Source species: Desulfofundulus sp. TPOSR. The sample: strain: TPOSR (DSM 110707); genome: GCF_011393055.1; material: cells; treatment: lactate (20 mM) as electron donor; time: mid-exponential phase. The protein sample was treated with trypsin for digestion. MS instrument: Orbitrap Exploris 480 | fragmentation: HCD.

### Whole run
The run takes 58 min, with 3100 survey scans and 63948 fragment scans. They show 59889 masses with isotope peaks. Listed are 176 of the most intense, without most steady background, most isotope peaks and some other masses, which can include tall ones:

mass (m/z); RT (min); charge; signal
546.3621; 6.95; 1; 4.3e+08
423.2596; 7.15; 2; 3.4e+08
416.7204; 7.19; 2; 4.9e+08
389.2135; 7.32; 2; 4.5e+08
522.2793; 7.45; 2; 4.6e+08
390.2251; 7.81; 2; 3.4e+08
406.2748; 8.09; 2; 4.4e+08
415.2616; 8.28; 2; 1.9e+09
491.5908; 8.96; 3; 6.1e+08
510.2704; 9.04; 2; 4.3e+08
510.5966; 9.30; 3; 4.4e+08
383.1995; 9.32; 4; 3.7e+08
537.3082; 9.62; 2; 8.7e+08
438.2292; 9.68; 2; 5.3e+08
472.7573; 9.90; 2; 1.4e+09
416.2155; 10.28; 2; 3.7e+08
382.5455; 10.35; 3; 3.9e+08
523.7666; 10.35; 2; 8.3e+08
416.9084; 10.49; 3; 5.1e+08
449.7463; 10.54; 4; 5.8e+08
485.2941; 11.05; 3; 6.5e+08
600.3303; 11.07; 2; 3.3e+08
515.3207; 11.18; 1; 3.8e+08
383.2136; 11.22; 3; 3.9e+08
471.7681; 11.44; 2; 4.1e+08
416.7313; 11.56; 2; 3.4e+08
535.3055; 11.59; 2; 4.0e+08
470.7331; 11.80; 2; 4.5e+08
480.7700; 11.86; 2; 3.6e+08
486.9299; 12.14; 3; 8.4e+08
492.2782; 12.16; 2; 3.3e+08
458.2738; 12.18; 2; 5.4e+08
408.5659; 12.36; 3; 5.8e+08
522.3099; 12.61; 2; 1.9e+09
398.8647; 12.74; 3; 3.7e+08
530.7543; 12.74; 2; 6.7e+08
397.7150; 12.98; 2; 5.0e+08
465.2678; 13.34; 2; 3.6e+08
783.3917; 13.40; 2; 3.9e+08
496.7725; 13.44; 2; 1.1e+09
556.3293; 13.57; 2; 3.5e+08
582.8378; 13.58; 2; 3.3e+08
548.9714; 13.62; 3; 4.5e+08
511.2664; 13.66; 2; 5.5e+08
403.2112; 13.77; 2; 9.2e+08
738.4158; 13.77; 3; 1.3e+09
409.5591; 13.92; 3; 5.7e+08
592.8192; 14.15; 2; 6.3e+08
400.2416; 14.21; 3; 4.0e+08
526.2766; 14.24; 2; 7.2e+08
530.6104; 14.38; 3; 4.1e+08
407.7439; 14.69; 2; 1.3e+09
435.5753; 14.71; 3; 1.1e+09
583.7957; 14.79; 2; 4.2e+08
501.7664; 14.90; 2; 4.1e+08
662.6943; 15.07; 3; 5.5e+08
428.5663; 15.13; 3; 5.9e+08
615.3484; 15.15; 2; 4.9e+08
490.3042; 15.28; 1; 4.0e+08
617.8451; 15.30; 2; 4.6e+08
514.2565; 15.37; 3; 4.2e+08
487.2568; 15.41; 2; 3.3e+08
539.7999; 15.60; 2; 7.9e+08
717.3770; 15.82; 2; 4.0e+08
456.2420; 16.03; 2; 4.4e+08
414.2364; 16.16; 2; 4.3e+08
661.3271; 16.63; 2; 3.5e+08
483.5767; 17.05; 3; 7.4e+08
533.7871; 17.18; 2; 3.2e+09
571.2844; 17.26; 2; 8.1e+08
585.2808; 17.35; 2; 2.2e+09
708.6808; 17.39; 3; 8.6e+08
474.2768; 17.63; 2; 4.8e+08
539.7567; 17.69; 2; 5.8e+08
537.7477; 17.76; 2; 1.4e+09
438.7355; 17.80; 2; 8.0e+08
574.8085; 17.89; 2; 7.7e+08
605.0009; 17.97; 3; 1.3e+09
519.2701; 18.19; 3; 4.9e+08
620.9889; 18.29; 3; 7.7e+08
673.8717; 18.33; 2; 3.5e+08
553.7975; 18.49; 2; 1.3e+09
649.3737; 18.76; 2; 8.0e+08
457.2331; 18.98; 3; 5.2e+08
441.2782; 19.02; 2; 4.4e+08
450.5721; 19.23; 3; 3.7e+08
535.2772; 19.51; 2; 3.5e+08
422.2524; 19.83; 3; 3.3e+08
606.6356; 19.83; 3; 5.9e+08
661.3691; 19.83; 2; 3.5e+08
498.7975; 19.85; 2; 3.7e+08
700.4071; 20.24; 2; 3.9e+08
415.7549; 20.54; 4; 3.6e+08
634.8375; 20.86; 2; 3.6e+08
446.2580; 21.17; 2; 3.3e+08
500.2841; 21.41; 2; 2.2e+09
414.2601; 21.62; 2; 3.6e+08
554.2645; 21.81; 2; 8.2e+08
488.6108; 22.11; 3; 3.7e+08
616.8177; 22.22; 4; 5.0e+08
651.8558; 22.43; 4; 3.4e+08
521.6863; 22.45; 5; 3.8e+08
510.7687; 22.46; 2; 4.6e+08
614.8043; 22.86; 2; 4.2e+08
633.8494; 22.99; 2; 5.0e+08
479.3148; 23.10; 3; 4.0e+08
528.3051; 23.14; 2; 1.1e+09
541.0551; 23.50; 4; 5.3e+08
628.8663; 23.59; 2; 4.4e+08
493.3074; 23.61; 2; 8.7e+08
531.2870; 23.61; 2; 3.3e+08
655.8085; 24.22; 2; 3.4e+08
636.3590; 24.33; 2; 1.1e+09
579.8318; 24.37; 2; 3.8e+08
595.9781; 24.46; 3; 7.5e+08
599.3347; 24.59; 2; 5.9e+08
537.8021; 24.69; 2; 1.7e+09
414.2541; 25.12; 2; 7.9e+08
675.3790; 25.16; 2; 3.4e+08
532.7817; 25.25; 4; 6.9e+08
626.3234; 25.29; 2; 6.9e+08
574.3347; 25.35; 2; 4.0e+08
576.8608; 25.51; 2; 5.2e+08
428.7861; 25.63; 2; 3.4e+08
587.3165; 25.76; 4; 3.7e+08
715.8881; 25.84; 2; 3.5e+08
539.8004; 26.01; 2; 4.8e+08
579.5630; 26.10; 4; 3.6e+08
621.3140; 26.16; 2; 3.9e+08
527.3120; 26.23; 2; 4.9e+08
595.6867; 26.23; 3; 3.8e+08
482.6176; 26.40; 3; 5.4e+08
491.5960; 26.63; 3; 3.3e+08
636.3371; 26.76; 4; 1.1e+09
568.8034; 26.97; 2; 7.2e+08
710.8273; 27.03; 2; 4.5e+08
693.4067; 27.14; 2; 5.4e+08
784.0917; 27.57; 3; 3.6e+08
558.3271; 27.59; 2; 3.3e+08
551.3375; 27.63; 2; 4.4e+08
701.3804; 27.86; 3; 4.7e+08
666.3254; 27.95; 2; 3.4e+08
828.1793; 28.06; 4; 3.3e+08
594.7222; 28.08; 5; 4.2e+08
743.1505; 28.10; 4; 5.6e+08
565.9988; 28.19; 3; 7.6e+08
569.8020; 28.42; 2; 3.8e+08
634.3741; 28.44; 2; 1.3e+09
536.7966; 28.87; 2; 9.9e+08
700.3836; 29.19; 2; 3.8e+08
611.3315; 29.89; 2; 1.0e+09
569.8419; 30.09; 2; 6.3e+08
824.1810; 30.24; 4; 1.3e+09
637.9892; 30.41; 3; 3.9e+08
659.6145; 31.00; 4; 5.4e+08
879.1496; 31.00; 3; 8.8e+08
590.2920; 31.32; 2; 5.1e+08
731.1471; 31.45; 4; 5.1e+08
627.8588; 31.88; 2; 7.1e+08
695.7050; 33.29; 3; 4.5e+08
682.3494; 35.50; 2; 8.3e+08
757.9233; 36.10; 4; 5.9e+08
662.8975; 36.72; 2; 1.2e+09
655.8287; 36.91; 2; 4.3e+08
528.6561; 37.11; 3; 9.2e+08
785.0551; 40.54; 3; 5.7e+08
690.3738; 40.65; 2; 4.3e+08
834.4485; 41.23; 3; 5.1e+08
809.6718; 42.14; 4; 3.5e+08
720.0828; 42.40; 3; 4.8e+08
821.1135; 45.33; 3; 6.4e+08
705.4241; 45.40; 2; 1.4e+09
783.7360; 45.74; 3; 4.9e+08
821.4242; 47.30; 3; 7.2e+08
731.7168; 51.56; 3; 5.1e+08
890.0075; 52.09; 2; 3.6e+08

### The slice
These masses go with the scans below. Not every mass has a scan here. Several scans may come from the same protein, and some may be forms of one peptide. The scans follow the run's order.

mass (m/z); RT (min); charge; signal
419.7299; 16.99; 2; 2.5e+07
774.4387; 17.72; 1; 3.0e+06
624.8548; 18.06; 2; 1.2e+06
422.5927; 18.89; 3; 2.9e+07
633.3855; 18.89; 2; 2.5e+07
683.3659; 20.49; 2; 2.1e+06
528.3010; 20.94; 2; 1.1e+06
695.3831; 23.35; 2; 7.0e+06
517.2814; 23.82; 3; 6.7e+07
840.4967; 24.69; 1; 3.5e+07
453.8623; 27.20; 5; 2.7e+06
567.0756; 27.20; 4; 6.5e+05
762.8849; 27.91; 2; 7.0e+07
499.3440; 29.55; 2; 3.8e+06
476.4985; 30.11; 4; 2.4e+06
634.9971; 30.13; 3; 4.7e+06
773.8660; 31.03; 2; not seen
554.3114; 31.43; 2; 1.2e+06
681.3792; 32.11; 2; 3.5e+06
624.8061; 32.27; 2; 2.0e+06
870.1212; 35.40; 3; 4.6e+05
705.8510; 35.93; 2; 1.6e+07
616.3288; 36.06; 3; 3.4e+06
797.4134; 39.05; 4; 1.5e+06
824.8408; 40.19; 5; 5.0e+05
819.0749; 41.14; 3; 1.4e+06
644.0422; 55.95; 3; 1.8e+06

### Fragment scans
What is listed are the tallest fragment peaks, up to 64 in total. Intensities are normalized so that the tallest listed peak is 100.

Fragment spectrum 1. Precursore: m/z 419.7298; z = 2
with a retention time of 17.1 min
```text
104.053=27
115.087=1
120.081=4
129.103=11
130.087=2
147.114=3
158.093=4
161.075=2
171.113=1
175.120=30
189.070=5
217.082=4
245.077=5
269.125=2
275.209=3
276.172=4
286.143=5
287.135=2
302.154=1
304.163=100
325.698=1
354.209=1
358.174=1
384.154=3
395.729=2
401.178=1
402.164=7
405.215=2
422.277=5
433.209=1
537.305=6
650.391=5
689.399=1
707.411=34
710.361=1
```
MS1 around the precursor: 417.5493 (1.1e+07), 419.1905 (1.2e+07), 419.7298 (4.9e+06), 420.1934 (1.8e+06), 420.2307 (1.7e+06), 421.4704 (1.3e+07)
Putative peptide: MGLDFKK, 99%
Annotation: 104.053 -> immonium M, 120.081 -> immonium F, 129.103 -> y1-18, 130.087 -> y1-17, 147.114 -> y1, 161.075 -> a2, 189.070 -> b2, 275.209 -> y2, 286.143 -> internal GLD, 302.154 -> b3, 325.698 -> y5^2+, 354.209 -> y6^2+, 422.277 -> y3, 433.209 -> internal GLDF, 537.305 -> y4, 650.391 -> y5, 689.399 -> y6-18, 707.411 -> y6

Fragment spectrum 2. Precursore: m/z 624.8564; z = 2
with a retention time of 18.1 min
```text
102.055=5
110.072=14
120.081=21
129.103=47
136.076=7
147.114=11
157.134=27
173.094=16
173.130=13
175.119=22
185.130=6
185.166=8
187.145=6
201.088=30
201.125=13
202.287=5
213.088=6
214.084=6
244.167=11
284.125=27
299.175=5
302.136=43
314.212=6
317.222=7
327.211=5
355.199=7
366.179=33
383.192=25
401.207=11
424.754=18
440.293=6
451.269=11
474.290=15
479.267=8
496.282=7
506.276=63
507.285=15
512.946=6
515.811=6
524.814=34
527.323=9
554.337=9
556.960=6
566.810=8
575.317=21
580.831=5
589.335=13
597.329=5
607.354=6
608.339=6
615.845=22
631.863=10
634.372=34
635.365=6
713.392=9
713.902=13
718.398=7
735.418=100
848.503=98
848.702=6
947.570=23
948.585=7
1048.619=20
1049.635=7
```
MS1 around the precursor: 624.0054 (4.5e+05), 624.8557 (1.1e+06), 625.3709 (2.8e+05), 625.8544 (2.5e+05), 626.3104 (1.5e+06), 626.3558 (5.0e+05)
Putative peptide: AETVLTKPSFR, 99%
Annotation: 102.055 -> immonium E, 120.081 -> immonium F, 173.094 -> a2, 173.130 -> internal TV-28, 175.119 -> y1, 201.088 -> b2, 201.125 -> internal TV, 284.125 -> b3-18, 302.136 -> b3, 383.192 -> b4-18, 401.207 -> b4, 424.754 -> y7^2+, 474.290 -> y8^2+, 496.282 -> b5-18, 506.276 -> y4, 515.811 -> y9-18^2+, 524.814 -> y9^2+, 589.335 -> y10^2+, 597.329 -> b6-18, 615.845 -> precursor-18^2+, 634.372 -> y5, 718.398 -> y6-17, 735.418 -> y6, 848.503 -> y7, 947.570 -> y8, 1048.619 -> y9

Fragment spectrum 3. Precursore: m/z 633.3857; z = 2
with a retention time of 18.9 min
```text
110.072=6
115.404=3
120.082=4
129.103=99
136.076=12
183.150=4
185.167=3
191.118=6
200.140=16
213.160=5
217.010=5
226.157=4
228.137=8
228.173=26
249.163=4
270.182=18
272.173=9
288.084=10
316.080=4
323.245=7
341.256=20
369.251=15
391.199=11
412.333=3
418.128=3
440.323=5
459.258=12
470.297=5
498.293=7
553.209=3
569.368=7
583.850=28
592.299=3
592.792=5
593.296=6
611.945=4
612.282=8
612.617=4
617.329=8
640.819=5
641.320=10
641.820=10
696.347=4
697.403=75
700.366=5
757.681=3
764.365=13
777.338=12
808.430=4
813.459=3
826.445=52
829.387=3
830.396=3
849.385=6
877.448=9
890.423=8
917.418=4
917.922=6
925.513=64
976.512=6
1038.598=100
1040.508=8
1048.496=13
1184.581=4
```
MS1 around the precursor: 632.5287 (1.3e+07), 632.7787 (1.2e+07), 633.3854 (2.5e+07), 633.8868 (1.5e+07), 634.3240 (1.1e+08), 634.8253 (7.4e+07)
Putative peptide: VKLVEPNTIPR, 99%
Annotation: 185.167 -> internal LV-28, 213.160 -> internal LV, 228.173 -> b2, 272.173 -> y2, 323.245 -> b3-18, 341.256 -> b3, 412.333 -> a4, 440.323 -> b4, 470.297 -> internal KLVE, 569.368 -> b5, 583.850 -> y10^2+, 697.403 -> y6, 808.430 -> y7-18, 826.445 -> y7, 925.513 -> y8, 1038.598 -> y9

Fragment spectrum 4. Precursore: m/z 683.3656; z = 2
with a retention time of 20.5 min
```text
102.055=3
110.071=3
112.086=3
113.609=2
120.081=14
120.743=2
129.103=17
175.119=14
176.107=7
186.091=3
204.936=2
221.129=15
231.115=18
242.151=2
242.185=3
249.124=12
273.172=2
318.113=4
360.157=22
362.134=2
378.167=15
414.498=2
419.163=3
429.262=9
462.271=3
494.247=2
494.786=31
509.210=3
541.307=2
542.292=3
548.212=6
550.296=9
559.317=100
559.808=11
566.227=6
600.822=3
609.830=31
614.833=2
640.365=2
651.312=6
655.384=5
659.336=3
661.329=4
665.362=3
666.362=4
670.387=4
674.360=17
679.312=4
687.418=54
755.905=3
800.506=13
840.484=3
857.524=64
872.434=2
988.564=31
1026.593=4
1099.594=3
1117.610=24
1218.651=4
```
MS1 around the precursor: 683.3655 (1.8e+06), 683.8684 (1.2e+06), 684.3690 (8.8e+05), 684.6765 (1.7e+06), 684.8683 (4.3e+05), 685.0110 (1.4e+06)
Putative peptide: FAE[Methyl]M[Oxidation]GIKPSSIR, 90%
Annotation: 112.086 -> immonium R-17, 120.081 -> immonium F, 175.119 -> y1, 242.185 -> internal IK, 419.163 -> internal AE[Methyl]M[Oxidation]G, 429.262 -> y8^2+, 462.271 -> y4, 509.210 -> b4, 541.307 -> y5-18, 542.292 -> y5-17, 548.212 -> b5-18, 559.317 -> y5, 566.227 -> b5, 600.822 -> y11-18^2+, 609.830 -> y11^2+, 670.387 -> y6-17, 674.360 -> precursor-18^2+, 679.312 -> b6, 687.418 -> y6, 800.506 -> y7, 840.484 -> y8-17, 857.524 -> y8, 1218.651 -> y11

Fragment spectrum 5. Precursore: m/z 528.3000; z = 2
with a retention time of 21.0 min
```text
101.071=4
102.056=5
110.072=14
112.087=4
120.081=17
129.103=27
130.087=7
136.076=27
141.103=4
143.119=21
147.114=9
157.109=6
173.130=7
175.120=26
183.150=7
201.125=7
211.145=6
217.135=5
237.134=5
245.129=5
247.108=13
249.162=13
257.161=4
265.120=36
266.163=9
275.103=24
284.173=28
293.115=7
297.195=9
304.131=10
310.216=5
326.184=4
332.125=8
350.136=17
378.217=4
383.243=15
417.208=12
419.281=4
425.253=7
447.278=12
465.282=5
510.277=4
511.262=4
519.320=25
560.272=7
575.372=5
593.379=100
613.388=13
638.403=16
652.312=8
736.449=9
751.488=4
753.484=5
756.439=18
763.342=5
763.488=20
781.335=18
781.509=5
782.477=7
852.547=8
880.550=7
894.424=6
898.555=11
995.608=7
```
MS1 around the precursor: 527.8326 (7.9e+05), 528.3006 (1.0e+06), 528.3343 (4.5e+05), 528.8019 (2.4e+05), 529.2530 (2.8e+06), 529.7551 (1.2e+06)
Putative peptide: EYGIPIVHK, 99%
Annotation: 102.056 -> a1, 110.072 -> immonium H, 129.103 -> y1-18, 130.087 -> y1-17, 136.076 -> immonium Y, 147.114 -> y1, 183.150 -> internal IP-28, 211.145 -> internal IP, 237.134 -> internal VH, 265.120 -> a2, 266.163 -> y2-18, 275.103 -> b2-18, 284.173 -> y2, 293.115 -> b2, 297.195 -> y5^2+, 310.216 -> internal PIV, 332.125 -> b3-18, 350.136 -> b3, 383.243 -> y3, 447.278 -> internal PIVH, 560.272 -> b5, 593.379 -> y5, 763.488 -> y7

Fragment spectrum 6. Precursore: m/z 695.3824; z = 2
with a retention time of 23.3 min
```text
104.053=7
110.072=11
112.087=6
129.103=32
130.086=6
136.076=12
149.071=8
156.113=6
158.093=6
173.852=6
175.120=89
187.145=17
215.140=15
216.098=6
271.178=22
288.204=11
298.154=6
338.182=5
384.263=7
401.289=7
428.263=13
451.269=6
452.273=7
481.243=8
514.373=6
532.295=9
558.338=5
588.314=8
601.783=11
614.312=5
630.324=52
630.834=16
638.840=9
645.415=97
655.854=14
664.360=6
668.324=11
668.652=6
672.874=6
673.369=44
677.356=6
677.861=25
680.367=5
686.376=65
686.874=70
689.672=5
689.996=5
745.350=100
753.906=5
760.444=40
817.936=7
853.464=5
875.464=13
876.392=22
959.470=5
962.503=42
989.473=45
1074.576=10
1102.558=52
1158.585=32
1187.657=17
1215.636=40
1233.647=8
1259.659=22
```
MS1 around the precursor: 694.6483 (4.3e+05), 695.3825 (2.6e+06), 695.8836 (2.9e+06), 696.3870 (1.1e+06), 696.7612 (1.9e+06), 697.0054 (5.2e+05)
Putative peptide: ITGRSDDMLIIR, 99%
Annotation: 104.053 -> immonium M, 112.087 -> immonium R-17, 158.093 -> y1-17, 175.120 -> y1, 187.145 -> a2, 215.140 -> b2, 271.178 -> y2-17, 288.204 -> y2, 384.263 -> y3-17, 401.289 -> y3, 428.263 -> b4, 514.373 -> y4, 588.314 -> y10^2+, 630.324 -> b6, 638.840 -> y11^2+, 645.415 -> y5, 686.376 -> precursor-18^2+, 686.874 -> precursor-17^2+, 745.350 -> b7, 760.444 -> y6, 875.464 -> y7, 876.392 -> b8, 962.503 -> y8, 989.473 -> b9, 1102.558 -> b10, 1187.657 -> a11, 1215.636 -> b11

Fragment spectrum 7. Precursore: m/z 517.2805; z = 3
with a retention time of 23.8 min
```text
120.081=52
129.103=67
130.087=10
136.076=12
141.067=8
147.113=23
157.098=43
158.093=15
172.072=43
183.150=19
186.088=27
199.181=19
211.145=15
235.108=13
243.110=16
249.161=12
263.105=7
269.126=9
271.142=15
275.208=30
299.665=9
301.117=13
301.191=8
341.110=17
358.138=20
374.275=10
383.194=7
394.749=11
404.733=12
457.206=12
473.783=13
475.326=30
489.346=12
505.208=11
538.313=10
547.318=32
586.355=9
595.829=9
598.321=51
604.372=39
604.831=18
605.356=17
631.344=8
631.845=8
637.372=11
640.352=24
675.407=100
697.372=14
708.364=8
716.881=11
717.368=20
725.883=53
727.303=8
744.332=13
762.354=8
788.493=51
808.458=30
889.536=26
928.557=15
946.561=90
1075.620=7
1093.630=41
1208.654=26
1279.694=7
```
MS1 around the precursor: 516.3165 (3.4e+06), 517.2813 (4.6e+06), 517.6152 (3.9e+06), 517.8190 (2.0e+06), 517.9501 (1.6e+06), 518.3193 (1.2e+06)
Putative peptide: VGNADFGTLAETVKK, 99%
Annotation: 120.081 -> immonium F, 129.103 -> a2, 130.087 -> y1-17, 147.113 -> y1, 157.098 -> b2, 158.093 -> internal NA-28, 172.072 -> internal GN, 186.088 -> internal NA, 235.108 -> internal DF-28, 243.110 -> internal GNA, 263.105 -> internal DF, 271.142 -> b3, 275.208 -> y2, 301.117 -> internal NAD, 358.138 -> internal GNAD, 374.275 -> y3, 394.749 -> y7^2+, 457.206 -> b5, 473.783 -> y9^2+, 475.326 -> y4, 538.313 -> y10-18^2+, 547.318 -> y10^2+, 586.355 -> y5-18, 595.829 -> y11-18^2+, 604.372 -> y5, 604.831 -> y11^2+, 631.344 -> y12-18^2+, 631.845 -> y12-18^2+ isotope, 640.352 -> y12^2+, 675.407 -> y6, 697.372 -> y13^2+, 716.881 -> y14-18^2+, 717.368 -> y14-17^2+, 725.883 -> y14^2+, 744.332 -> b8-18, 788.493 -> y7, 889.536 -> y8, 928.557 -> y9-18, 946.561 -> y9, 1075.620 -> y10-18, 1093.630 -> y10, 1208.654 -> y11, 1279.694 -> y12

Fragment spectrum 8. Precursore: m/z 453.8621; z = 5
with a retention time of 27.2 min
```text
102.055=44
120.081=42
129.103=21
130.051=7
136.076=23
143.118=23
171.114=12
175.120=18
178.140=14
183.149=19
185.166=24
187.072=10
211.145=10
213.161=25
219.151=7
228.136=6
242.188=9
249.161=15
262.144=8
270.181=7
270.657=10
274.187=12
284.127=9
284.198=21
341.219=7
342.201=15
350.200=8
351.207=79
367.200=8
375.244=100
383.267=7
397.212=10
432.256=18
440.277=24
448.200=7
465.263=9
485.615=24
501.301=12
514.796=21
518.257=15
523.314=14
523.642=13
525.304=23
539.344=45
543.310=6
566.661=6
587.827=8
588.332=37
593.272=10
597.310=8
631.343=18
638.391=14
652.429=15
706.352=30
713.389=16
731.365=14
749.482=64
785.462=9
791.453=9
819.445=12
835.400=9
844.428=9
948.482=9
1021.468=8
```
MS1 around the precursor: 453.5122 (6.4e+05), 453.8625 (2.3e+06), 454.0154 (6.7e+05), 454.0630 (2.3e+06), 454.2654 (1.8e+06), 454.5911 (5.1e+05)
Putative peptide: LVAVGEEISREYGIPIVHKR, 99%
Annotation: 102.055 -> immonium E, 136.076 -> immonium Y, 175.120 -> y1, 185.166 -> a2, 213.161 -> b2, 228.136 -> internal AVG, 270.181 -> internal VAV, 284.198 -> b3, 375.244 -> y6^2+, 383.267 -> b4, 440.277 -> y3, 485.615 -> y12^3+, 523.314 -> y13^3+, 539.344 -> y4, 652.429 -> y5, 749.482 -> y6

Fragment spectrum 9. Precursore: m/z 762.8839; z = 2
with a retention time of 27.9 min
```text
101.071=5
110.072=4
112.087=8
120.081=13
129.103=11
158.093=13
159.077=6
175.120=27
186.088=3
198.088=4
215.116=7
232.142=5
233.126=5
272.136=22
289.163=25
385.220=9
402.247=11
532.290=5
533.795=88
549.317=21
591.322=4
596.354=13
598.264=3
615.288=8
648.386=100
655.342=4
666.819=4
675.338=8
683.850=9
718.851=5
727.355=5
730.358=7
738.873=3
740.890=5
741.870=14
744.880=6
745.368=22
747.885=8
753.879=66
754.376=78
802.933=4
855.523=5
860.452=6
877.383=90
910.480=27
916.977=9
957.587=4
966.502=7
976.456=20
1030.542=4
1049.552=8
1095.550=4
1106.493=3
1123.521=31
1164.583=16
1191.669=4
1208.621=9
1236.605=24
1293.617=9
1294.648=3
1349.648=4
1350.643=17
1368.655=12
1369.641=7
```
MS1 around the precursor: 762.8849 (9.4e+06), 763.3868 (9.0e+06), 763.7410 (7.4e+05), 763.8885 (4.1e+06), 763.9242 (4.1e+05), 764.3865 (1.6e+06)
Putative peptide: ASGQDRFDVFIGGR, 99%
Annotation: 101.071 -> immonium Q, 112.087 -> immonium R-17, 120.081 -> immonium F, 158.093 -> y1-17, 159.077 -> b2, 175.120 -> y1, 186.088 -> internal GQ, 198.088 -> b3-18, 215.116 -> y2-17, 232.142 -> y2, 272.136 -> y3-17, 289.163 -> y3, 385.220 -> y4-17, 402.247 -> y4, 532.290 -> y5-17, 533.795 -> y9^2+, 549.317 -> y5, 598.264 -> b6-17, 615.288 -> b6, 648.386 -> y6, 655.342 -> y11^2+, 666.819 -> b13-18^2+, 675.338 -> y12-17^2+, 683.850 -> y12^2+, 718.851 -> y13-17^2+, 753.879 -> precursor-18^2+, 754.376 -> precursor-17^2+, 877.383 -> b8, 910.480 -> y8, 976.456 -> b9, 1049.552 -> y9-17, 1106.493 -> b10-17, 1123.521 -> b10, 1164.583 -> y10-17, 1236.605 -> b11, 1293.617 -> b12, 1350.643 -> b13

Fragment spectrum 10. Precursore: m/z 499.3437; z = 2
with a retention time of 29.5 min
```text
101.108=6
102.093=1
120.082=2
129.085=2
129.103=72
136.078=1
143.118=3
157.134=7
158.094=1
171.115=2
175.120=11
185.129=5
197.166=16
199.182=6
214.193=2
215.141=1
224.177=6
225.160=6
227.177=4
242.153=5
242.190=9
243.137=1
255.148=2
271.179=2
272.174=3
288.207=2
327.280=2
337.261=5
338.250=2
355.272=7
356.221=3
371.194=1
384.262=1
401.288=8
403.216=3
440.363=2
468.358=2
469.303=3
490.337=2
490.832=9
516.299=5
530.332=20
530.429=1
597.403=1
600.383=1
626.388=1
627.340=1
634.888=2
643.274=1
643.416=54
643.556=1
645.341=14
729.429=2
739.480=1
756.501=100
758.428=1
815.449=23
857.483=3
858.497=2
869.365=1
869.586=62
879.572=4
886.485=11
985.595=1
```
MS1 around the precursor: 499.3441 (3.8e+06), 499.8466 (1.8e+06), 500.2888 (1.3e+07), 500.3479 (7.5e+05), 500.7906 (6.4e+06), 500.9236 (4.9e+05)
Putative peptide: KLILEILR, 99%
Annotation: 101.108 -> a1, 158.094 -> y1-17, 175.120 -> y1, 199.182 -> internal LI-28, 214.193 -> a2, 215.141 -> internal LE-28, 224.177 -> b2-18, 225.160 -> b2-17, 227.177 -> internal LI, 242.190 -> b2, 243.137 -> internal LE, 271.179 -> y2-17, 288.207 -> y2, 327.280 -> a3, 337.261 -> b3-18, 355.272 -> b3, 356.221 -> internal ILE, 384.262 -> y3-17, 401.288 -> y3, 440.363 -> a4, 468.358 -> b4, 469.303 -> internal LILE, 490.337 -> precursor-18^2+, 490.832 -> precursor-17^2+, 530.332 -> y4, 597.403 -> b5, 626.388 -> y5-17, 643.416 -> y5, 739.480 -> y6-17, 756.501 -> y6, 869.586 -> y7

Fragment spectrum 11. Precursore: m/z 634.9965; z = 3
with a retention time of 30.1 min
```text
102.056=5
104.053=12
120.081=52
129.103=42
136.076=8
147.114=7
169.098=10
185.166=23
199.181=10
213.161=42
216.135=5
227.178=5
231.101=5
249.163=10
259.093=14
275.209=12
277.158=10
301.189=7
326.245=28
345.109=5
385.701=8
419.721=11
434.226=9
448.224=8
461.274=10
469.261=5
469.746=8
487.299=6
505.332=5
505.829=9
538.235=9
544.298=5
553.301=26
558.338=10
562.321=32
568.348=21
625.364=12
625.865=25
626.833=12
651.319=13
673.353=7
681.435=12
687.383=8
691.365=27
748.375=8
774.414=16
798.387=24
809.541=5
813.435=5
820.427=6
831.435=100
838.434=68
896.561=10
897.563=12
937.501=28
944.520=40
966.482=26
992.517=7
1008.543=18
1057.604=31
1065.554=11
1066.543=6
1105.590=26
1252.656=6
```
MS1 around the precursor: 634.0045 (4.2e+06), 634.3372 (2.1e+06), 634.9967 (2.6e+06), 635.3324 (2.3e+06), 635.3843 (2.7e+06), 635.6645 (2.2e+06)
Putative peptide: MDKYIFPAVFETGEKK, 99%
Annotation: 102.056 -> immonium E, 104.053 -> immonium M, 120.081 -> immonium F, 129.103 -> y1-18, 136.076 -> immonium Y, 147.114 -> y1, 169.098 -> internal PA, 275.209 -> y2, 419.721 -> y7^2+, 448.224 -> b7^2+, 461.274 -> y4, 469.261 -> y8^2+, 538.235 -> b4, 553.301 -> y10^2+, 562.321 -> y5, 626.833 -> y11^2+, 651.319 -> b5, 673.353 -> y6-18, 691.365 -> y6, 798.387 -> b6, 820.427 -> y7-18, 838.434 -> y7, 937.501 -> y8, 966.482 -> b8, 1008.543 -> y9, 1065.554 -> b9, 1105.590 -> y10, 1252.656 -> y11
Likely co-fragmented peptide: LVLLGSEAAAVAR/2 at m/z 635.38, with 213.161 -> b2, 326.245 -> b3, 487.299 -> y5, 558.338 -> y6, 687.383 -> y7, 774.414 -> y8, 831.435 -> y9, 944.520 -> y10, 1057.604 -> y11

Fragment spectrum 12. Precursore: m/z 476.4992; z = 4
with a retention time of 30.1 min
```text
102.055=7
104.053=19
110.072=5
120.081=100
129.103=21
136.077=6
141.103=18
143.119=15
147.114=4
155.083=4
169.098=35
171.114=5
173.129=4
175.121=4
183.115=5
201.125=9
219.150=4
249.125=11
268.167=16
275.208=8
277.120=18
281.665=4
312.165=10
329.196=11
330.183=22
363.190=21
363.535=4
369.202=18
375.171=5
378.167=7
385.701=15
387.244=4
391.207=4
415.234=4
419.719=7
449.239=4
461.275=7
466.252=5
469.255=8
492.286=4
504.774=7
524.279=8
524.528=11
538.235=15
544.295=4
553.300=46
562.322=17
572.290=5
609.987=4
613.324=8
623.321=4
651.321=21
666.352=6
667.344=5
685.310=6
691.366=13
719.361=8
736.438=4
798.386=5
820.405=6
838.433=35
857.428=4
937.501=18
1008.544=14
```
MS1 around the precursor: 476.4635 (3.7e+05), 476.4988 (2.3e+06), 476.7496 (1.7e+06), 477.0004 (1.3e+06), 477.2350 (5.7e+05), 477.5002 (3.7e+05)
The same neutral mass as scan 11, in a different charge state and at about the same time. Recurring here: that scan's y5, y6, y7, y7^2+, y8, y8^2+, y9 and y10^2+.
Putative peptide: MDKYIFPAVFETGEKK, 99%
Annotation: 102.055 -> immonium E, 104.053 -> immonium M, 120.081 -> immonium F, 129.103 -> y1-18, 136.077 -> immonium Y, 141.103 -> internal PA-28, 143.119 -> internal AV-28, 147.114 -> y1, 169.098 -> internal PA, 171.114 -> internal AV, 249.125 -> internal FE-28, 268.167 -> internal PAV, 275.208 -> y2, 277.120 -> internal FE, 281.665 -> y5^2+, 369.202 -> y10^3+, 375.171 -> b3, 378.167 -> internal FET, 415.234 -> internal FPAV, 419.719 -> y7^2+, 461.275 -> y4, 469.255 -> y8^2+, 504.774 -> y9^2+, 538.235 -> b4, 544.295 -> y10-18^2+, 553.300 -> y10^2+, 562.322 -> y5, 623.321 -> a5, 651.321 -> b5, 691.366 -> y6, 798.386 -> b6, 838.433 -> y7, 937.501 -> y8, 1008.544 -> y9

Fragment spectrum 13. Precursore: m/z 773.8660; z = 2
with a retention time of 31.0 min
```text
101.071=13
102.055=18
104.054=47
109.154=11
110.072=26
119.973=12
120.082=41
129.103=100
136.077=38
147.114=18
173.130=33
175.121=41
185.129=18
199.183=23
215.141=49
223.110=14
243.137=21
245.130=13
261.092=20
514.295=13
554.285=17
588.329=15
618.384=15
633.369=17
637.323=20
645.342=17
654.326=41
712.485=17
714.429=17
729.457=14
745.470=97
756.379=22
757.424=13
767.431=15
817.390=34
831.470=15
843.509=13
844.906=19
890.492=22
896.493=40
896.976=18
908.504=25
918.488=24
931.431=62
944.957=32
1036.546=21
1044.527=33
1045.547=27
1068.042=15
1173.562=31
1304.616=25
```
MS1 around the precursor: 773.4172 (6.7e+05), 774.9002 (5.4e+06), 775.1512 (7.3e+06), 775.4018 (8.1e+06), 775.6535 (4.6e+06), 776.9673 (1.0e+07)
Putative peptide: EIMELNYGSTFSR, 99%
Annotation: 102.055 -> a1, 104.054 -> immonium M, 120.082 -> immonium F, 136.077 -> immonium Y, 175.121 -> y1, 215.141 -> a2, 243.137 -> b2, 245.130 -> y2-17, 654.326 -> y6, 817.390 -> y7, 931.431 -> y8, 1044.527 -> y9, 1173.562 -> y10, 1304.616 -> y11

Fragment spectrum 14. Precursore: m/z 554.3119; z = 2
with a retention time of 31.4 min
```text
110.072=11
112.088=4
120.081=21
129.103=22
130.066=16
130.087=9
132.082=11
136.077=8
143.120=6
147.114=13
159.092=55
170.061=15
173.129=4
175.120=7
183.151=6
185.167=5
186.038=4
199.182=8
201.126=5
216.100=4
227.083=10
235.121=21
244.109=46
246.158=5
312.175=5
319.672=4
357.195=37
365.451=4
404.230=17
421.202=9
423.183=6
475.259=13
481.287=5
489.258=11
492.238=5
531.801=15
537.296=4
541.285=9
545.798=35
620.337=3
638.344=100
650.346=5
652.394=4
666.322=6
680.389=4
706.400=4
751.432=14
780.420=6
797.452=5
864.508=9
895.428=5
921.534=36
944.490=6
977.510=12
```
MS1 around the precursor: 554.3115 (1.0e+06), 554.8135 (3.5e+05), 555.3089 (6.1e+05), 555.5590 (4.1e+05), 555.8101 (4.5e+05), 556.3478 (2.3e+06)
Putative peptide: WGLIPHWAK, 99%
Annotation: 110.072 -> immonium H, 129.103 -> y1-18, 130.087 -> y1-17, 147.114 -> y1, 159.092 -> immonium W, 201.126 -> y2-17, 235.121 -> internal PH, 244.109 -> b2, 319.672 -> y5^2+, 357.195 -> b3, 404.230 -> y3, 421.202 -> internal PHW, 492.238 -> internal PHWA, 541.285 -> y4, 545.798 -> precursor-17^2+, 638.344 -> y5, 751.432 -> y6, 864.508 -> y7, 921.534 -> y8

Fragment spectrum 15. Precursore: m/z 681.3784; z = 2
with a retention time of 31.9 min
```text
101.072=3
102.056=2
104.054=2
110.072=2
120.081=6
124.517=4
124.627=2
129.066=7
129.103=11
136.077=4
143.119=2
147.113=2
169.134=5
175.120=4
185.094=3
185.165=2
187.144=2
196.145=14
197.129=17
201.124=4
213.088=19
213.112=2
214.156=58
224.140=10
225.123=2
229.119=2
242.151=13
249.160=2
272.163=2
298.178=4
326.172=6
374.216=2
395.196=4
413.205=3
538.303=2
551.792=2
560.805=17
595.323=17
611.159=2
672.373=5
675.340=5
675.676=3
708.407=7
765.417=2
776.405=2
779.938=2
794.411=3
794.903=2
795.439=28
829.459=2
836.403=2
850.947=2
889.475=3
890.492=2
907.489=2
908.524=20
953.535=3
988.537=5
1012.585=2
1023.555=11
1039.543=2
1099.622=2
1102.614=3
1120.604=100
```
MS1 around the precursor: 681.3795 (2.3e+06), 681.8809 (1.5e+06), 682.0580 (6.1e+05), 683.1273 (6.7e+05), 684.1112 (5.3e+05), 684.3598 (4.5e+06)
Putative peptide: QIPDISLGTVYR, 99%
Annotation: 101.072 -> a1, 136.077 -> immonium Y, 175.120 -> y1, 185.094 -> internal PD-28, 201.124 -> internal IS, 213.088 -> internal PD, 214.156 -> a2, 224.140 -> b2-18, 225.123 -> b2-17, 229.119 -> internal DI, 242.151 -> b2, 272.163 -> internal LGT, 326.172 -> internal IPD, 413.205 -> internal PDIS, 538.303 -> y4, 560.805 -> y10^2+, 595.323 -> y5, 672.373 -> precursor-18^2+, 708.407 -> y6, 795.439 -> y7, 907.489 -> b9-18, 908.524 -> y8, 1023.555 -> y9, 1120.604 -> y10

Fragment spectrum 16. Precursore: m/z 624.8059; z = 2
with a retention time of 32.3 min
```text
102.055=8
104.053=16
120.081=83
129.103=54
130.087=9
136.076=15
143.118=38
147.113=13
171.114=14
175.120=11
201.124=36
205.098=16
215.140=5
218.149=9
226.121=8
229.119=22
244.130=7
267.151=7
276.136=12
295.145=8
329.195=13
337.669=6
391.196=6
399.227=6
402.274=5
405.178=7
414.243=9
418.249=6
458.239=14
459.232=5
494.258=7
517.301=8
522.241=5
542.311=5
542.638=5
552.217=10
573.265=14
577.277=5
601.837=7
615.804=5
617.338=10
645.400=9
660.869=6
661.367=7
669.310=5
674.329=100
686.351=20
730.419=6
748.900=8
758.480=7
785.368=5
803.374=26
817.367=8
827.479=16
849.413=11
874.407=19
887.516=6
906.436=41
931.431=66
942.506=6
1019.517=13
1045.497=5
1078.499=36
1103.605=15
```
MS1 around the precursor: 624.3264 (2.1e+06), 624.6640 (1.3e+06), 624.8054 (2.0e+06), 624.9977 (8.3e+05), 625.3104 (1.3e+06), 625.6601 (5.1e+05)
Putative peptide: GIFGAEPWSER, 99%
Annotation: 102.055 -> immonium E, 120.081 -> immonium F, 143.118 -> a2, 171.114 -> b2, 175.120 -> y1, 205.098 -> internal FG, 276.136 -> internal FGA, 337.669 -> y5^2+, 391.196 -> y3, 405.178 -> internal FGAE, 577.277 -> y4, 615.804 -> precursor-18^2+, 674.329 -> y5, 785.368 -> y6-18, 803.374 -> y6, 874.407 -> y7, 931.431 -> y8, 1078.499 -> y9

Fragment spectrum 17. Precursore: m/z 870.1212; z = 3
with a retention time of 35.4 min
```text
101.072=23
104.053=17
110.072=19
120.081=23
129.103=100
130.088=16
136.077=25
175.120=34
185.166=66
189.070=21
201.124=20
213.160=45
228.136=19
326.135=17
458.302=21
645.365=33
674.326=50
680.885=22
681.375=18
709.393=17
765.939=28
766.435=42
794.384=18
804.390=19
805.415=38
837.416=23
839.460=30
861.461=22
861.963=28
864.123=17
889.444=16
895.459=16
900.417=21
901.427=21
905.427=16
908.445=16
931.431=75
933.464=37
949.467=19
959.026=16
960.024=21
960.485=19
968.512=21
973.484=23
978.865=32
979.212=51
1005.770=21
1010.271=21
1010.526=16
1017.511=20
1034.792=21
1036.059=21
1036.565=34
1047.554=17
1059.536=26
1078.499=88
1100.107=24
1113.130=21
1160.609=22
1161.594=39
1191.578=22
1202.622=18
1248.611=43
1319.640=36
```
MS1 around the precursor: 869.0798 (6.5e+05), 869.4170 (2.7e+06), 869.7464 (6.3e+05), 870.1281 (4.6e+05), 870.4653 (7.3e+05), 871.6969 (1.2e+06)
Against scan 16, this peptide measures about 1359.74 Da heavier. Shared peaks include scan 16's y1, y5, y8 and y9.
Putative peptide: MGLDFKKMPLKAGIFGAEPWSER, 90%
Annotation: 104.053 -> immonium M, 120.081 -> immonium F, 175.120 -> y1, 189.070 -> b2, 645.365 -> b11^2+, 674.326 -> y5, 680.885 -> b12^2+, 709.393 -> b13^2+, 765.939 -> b14^2+, 766.435 -> b14^2+ isotope, 839.460 -> b15^2+, 864.123 -> precursor-18^3+, 931.431 -> y8, 933.464 -> b8-18, 959.026 -> b18-18^2+, 1078.499 -> y9, 1161.594 -> b10, 1191.578 -> y10, 1248.611 -> y11, 1319.640 -> y12

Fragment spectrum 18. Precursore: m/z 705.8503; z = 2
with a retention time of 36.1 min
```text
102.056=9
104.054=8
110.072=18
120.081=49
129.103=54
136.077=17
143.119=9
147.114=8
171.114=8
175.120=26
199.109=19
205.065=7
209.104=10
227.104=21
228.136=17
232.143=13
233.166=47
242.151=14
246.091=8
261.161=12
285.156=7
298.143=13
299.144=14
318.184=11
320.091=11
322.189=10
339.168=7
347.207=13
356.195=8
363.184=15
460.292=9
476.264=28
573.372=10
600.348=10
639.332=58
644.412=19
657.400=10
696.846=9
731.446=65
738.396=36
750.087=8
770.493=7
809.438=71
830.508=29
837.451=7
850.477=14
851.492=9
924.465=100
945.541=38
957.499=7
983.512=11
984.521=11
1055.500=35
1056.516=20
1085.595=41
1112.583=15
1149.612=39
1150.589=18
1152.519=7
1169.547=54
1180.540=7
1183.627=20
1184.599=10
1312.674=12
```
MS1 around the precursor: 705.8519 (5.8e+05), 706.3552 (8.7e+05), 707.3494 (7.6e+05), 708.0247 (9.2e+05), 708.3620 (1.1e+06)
Putative peptide: AGINMDAVYLMGR, 99%
Annotation: 104.054 -> immonium M, 136.077 -> immonium Y, 175.120 -> y1, 232.143 -> y2, 242.151 -> b3, 285.156 -> internal GIN, 339.168 -> b4-17, 356.195 -> b4, 363.184 -> y3, 476.264 -> y4, 639.332 -> y5, 696.846 -> precursor-18^2+, 738.396 -> y6, 809.438 -> y7, 924.465 -> y8, 1055.500 -> y9, 1152.519 -> y10-17, 1169.547 -> y10

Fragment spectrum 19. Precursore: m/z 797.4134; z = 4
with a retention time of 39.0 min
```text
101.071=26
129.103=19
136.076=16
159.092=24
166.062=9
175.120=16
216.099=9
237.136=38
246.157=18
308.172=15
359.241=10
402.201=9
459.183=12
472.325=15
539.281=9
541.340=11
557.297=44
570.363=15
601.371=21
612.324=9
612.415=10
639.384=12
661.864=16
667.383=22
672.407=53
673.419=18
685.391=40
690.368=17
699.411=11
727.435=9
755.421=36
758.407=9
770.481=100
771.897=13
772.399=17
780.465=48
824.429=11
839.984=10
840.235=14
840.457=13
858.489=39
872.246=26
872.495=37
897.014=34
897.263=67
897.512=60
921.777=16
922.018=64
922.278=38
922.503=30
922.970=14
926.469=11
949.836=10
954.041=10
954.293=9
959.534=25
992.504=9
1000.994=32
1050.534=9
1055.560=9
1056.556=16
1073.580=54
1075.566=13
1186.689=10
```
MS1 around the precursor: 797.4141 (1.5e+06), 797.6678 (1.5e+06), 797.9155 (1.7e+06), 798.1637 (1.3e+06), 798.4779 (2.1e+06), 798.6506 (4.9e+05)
Putative peptide: VHASSGTTGKPTVVGYTQNDINTWAELIAR, 99%
Annotation: 101.071 -> immonium Q, 136.076 -> immonium Y, 159.092 -> immonium W, 175.120 -> y1, 237.136 -> b2, 246.157 -> y2, 308.172 -> b3, 359.241 -> y3, 459.183 -> internal TQND, 472.325 -> y4, 601.371 -> y5, 612.324 -> b13^2+, 661.864 -> b14^2+, 672.407 -> y6, 690.368 -> b15^2+, 771.897 -> b16^2+, 772.399 -> y13^2+, 858.489 -> y7, 926.469 -> b10, 959.534 -> y8, 1000.994 -> b20^2+, 1055.560 -> y9-18, 1056.556 -> y9-17, 1073.580 -> y9

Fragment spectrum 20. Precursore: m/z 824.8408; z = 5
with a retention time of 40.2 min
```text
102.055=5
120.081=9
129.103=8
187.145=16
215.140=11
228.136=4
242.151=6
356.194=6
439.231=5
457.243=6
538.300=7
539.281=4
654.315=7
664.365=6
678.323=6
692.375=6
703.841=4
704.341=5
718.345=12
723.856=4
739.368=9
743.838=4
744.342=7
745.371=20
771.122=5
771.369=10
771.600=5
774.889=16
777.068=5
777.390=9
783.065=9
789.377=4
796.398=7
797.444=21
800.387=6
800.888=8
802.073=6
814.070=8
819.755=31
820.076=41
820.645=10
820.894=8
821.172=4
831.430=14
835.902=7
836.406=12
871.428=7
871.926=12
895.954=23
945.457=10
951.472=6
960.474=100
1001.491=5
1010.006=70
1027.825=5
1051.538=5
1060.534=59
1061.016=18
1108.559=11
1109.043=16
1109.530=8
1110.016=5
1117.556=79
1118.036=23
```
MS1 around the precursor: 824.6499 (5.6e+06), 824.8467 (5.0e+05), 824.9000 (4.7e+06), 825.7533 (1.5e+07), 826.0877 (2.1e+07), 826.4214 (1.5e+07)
Putative peptide: no peptide assigned

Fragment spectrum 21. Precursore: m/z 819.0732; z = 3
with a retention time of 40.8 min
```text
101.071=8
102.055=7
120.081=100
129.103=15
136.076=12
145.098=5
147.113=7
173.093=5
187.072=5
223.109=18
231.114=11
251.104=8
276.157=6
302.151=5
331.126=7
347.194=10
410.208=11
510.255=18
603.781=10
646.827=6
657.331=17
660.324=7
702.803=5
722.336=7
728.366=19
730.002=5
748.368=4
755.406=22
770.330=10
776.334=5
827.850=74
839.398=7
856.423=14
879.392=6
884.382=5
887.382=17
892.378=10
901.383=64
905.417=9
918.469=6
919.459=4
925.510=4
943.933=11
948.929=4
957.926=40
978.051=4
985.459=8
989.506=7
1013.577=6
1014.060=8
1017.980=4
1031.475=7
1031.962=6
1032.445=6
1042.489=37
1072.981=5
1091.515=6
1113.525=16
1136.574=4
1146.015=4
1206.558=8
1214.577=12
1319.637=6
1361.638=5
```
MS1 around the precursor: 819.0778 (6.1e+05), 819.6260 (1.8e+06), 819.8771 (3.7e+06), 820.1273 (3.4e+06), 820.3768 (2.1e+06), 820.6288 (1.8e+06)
Putative peptide: QDLRDNYPFGLFAVPM[Oxidation]SDVVR, 90%
Annotation: 101.071 -> a1, 120.081 -> immonium F, 136.076 -> immonium Y, 302.151 -> internal PFG, 410.208 -> y7^2+, 603.781 -> b10^2+, 660.324 -> b11^2+, 755.406 -> y7-64, 905.417 -> b7, 918.469 -> y8, 925.510 -> y9-64, 989.506 -> y9, 1091.515 -> b19^2+, 1136.574 -> y10, 1206.558 -> b10, 1319.637 -> b11

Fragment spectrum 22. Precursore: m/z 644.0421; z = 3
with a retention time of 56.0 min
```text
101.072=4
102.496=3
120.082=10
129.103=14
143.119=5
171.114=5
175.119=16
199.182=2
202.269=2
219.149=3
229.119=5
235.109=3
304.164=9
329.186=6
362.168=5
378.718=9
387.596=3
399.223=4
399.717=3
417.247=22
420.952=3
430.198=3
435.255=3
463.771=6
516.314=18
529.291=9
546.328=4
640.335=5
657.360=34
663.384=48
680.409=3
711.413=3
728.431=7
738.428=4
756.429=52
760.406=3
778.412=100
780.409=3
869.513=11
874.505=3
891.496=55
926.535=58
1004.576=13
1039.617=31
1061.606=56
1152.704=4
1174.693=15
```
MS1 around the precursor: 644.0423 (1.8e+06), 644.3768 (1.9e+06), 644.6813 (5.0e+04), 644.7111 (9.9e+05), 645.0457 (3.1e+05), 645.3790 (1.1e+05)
Putative peptide: KVTAEQVLGLLDFVLER, 99%
Annotation: 101.072 -> immonium Q, 120.082 -> immonium F, 143.119 -> internal LG-28, 171.114 -> internal LG, 175.119 -> y1, 229.119 -> internal LD, 304.164 -> y2, 329.186 -> b6^2+, 378.718 -> b7^2+, 399.223 -> internal GLLD, 417.247 -> y3, 430.198 -> internal TAEQ, 435.255 -> b8^2+, 463.771 -> b9^2+, 516.314 -> y4, 640.335 -> b6-17, 657.360 -> b6, 663.384 -> y5, 728.431 -> a7, 756.429 -> b7, 760.406 -> y6-18, 778.412 -> y6, 869.513 -> b8, 891.496 -> y7, 926.535 -> b9, 1004.576 -> y8, 1039.617 -> b10, 1061.606 -> y9, 1152.704 -> b11, 1174.693 -> y10

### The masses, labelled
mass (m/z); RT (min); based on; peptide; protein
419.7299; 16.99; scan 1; MGLDFKK; Phenylacetate-coenzyme A ligase (A0A1M6KRF4)
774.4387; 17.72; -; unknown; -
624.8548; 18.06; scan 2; AETVLTKPSFR; Abasic site processing protein (A0A1M6ET10)
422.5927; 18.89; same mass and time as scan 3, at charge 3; VKLVEPNTIPR; Phenylacetate-coenzyme A ligase (A0A1M6KRF4)
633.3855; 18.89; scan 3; VKLVEPNTIPR; Phenylacetate-coenzyme A ligase (A0A1M6KRF4)
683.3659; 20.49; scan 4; FAE[Methyl]M[Oxidation]GIKPSSIR; Phenylacetate-coenzyme A ligase (A0A1M6KRF4)
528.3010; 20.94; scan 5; EYGIPIVHK; UPF0210 protein SAMN02745219_00114 (A0A1M6AEU4)
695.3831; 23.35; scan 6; ITGRSDDMLIIR; Phenylacetate-coenzyme A ligase (A0A1M6KRF4)
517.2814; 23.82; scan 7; VGNADFGTLAETVKK; UPF0210 protein SAMN02745219_00114 (A0A1M6AEU4)
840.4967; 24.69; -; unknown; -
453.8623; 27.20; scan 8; LVAVGEEISREYGIPIVHKR; UPF0210 protein SAMN02745219_00114 (A0A1M6AEU4)
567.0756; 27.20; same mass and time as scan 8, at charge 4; LVAVGEEISREYGIPIVHKR; UPF0210 protein SAMN02745219_00114 (A0A1M6AEU4)
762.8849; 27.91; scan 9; ASGQDRFDVFIGGR; Nitrite/Sulfite reductase ferredoxin-like half domain-containing protein (A0A1M6AK02)
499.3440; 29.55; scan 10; KLILEILR; Fur family transcriptional regulator, peroxide stress response regulator (A0A1M6K7E9)
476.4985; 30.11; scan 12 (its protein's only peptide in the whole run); MDKYIFPAVFETGEKK; Predicted nuclease of the RNAse H fold, HicB family (A0A1M6M2X9) (rests on one peptide)
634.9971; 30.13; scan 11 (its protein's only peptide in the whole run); MDKYIFPAVFETGEKK; Predicted nuclease of the RNAse H fold, HicB family (A0A1M6M2X9) (rests on one peptide)
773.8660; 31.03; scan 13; EIMELNYGSTFSR; Fur family transcriptional regulator, peroxide stress response regulator (A0A1M6K7E9)
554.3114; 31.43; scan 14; WGLIPHWAK; Abasic site processing protein (A0A1M6ET10)
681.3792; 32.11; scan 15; QIPDISLGTVYR; Fur family transcriptional regulator, peroxide stress response regulator (A0A1M6K7E9)
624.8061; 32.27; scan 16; GIFGAEPWSER; Phenylacetate-coenzyme A ligase (A0A1M6KRF4)
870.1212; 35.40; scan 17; MGLDFKKMPLKAGIFGAEPWSER; a variant or close relative of Phenylacetate-coenzyme A ligase (A0A1M6KRF4)
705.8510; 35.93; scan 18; AGINMDAVYLMGR; UPF0210 protein SAMN02745219_00114 (A0A1M6AEU4)
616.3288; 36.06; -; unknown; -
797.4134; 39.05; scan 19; VHASSGTTGKPTVVGYTQNDINTWAELIAR; Phenylacetate-coenzyme A ligase (A0A1M6KRF4)
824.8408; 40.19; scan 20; unknown; -
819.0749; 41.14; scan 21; QDLRDNYPFGLFAVPM[Oxidation]SDVVR; Phenylacetate-coenzyme A ligase (A0A1M6KRF4)
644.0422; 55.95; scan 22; KVTAEQVLGLLDFVLER; Nitrite/Sulfite reductase ferredoxin-like half domain-containing protein (A0A1M6AK02)

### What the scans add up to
- Scans 1, 3, 4, 6, 16, 17, 19 and 21: 8 peptides of Phenylacetate-coenzyme A ligase (SAMN02745219_02953, A0A1M6KRF4, Desulfofundulus thermosubterraneus) or of its close relatives.
- Scans 2 and 14: 2 peptides of Abasic site processing protein (SAMN02745219_01266, A0A1M6ET10, Desulfofundulus thermosubterraneus). These scans cover residues 3-11 and 24-34 of its 169 residues.
- Scans 5, 7, 8 and 18: 4 peptides of UPF0210 protein SAMN02745219_00114 (SAMN02745219_00114, A0A1M6AEU4, Desulfofundulus thermosubterraneus). These scans cover residues 56-75, 155-167 and 231-245 of its 452 residues.
- Scans 9 and 22: 2 peptides of Nitrite/Sulfite reductase ferredoxin-like half domain-containing protein (SAMN02745219_00171, A0A1M6AK02, Desulfofundulus thermosubterraneus). These scans cover residues 147-160 and 175-191 of its 237 residues.
- Scans 10, 13 and 15: 3 peptides of Fur family transcriptional regulator, peroxide stress response regulator (SAMN02745219_02805, A0A1M6K7E9, Desulfofundulus thermosubterraneus). These scans cover residues 12-19, 37-48 and 58-70 of its 129 residues.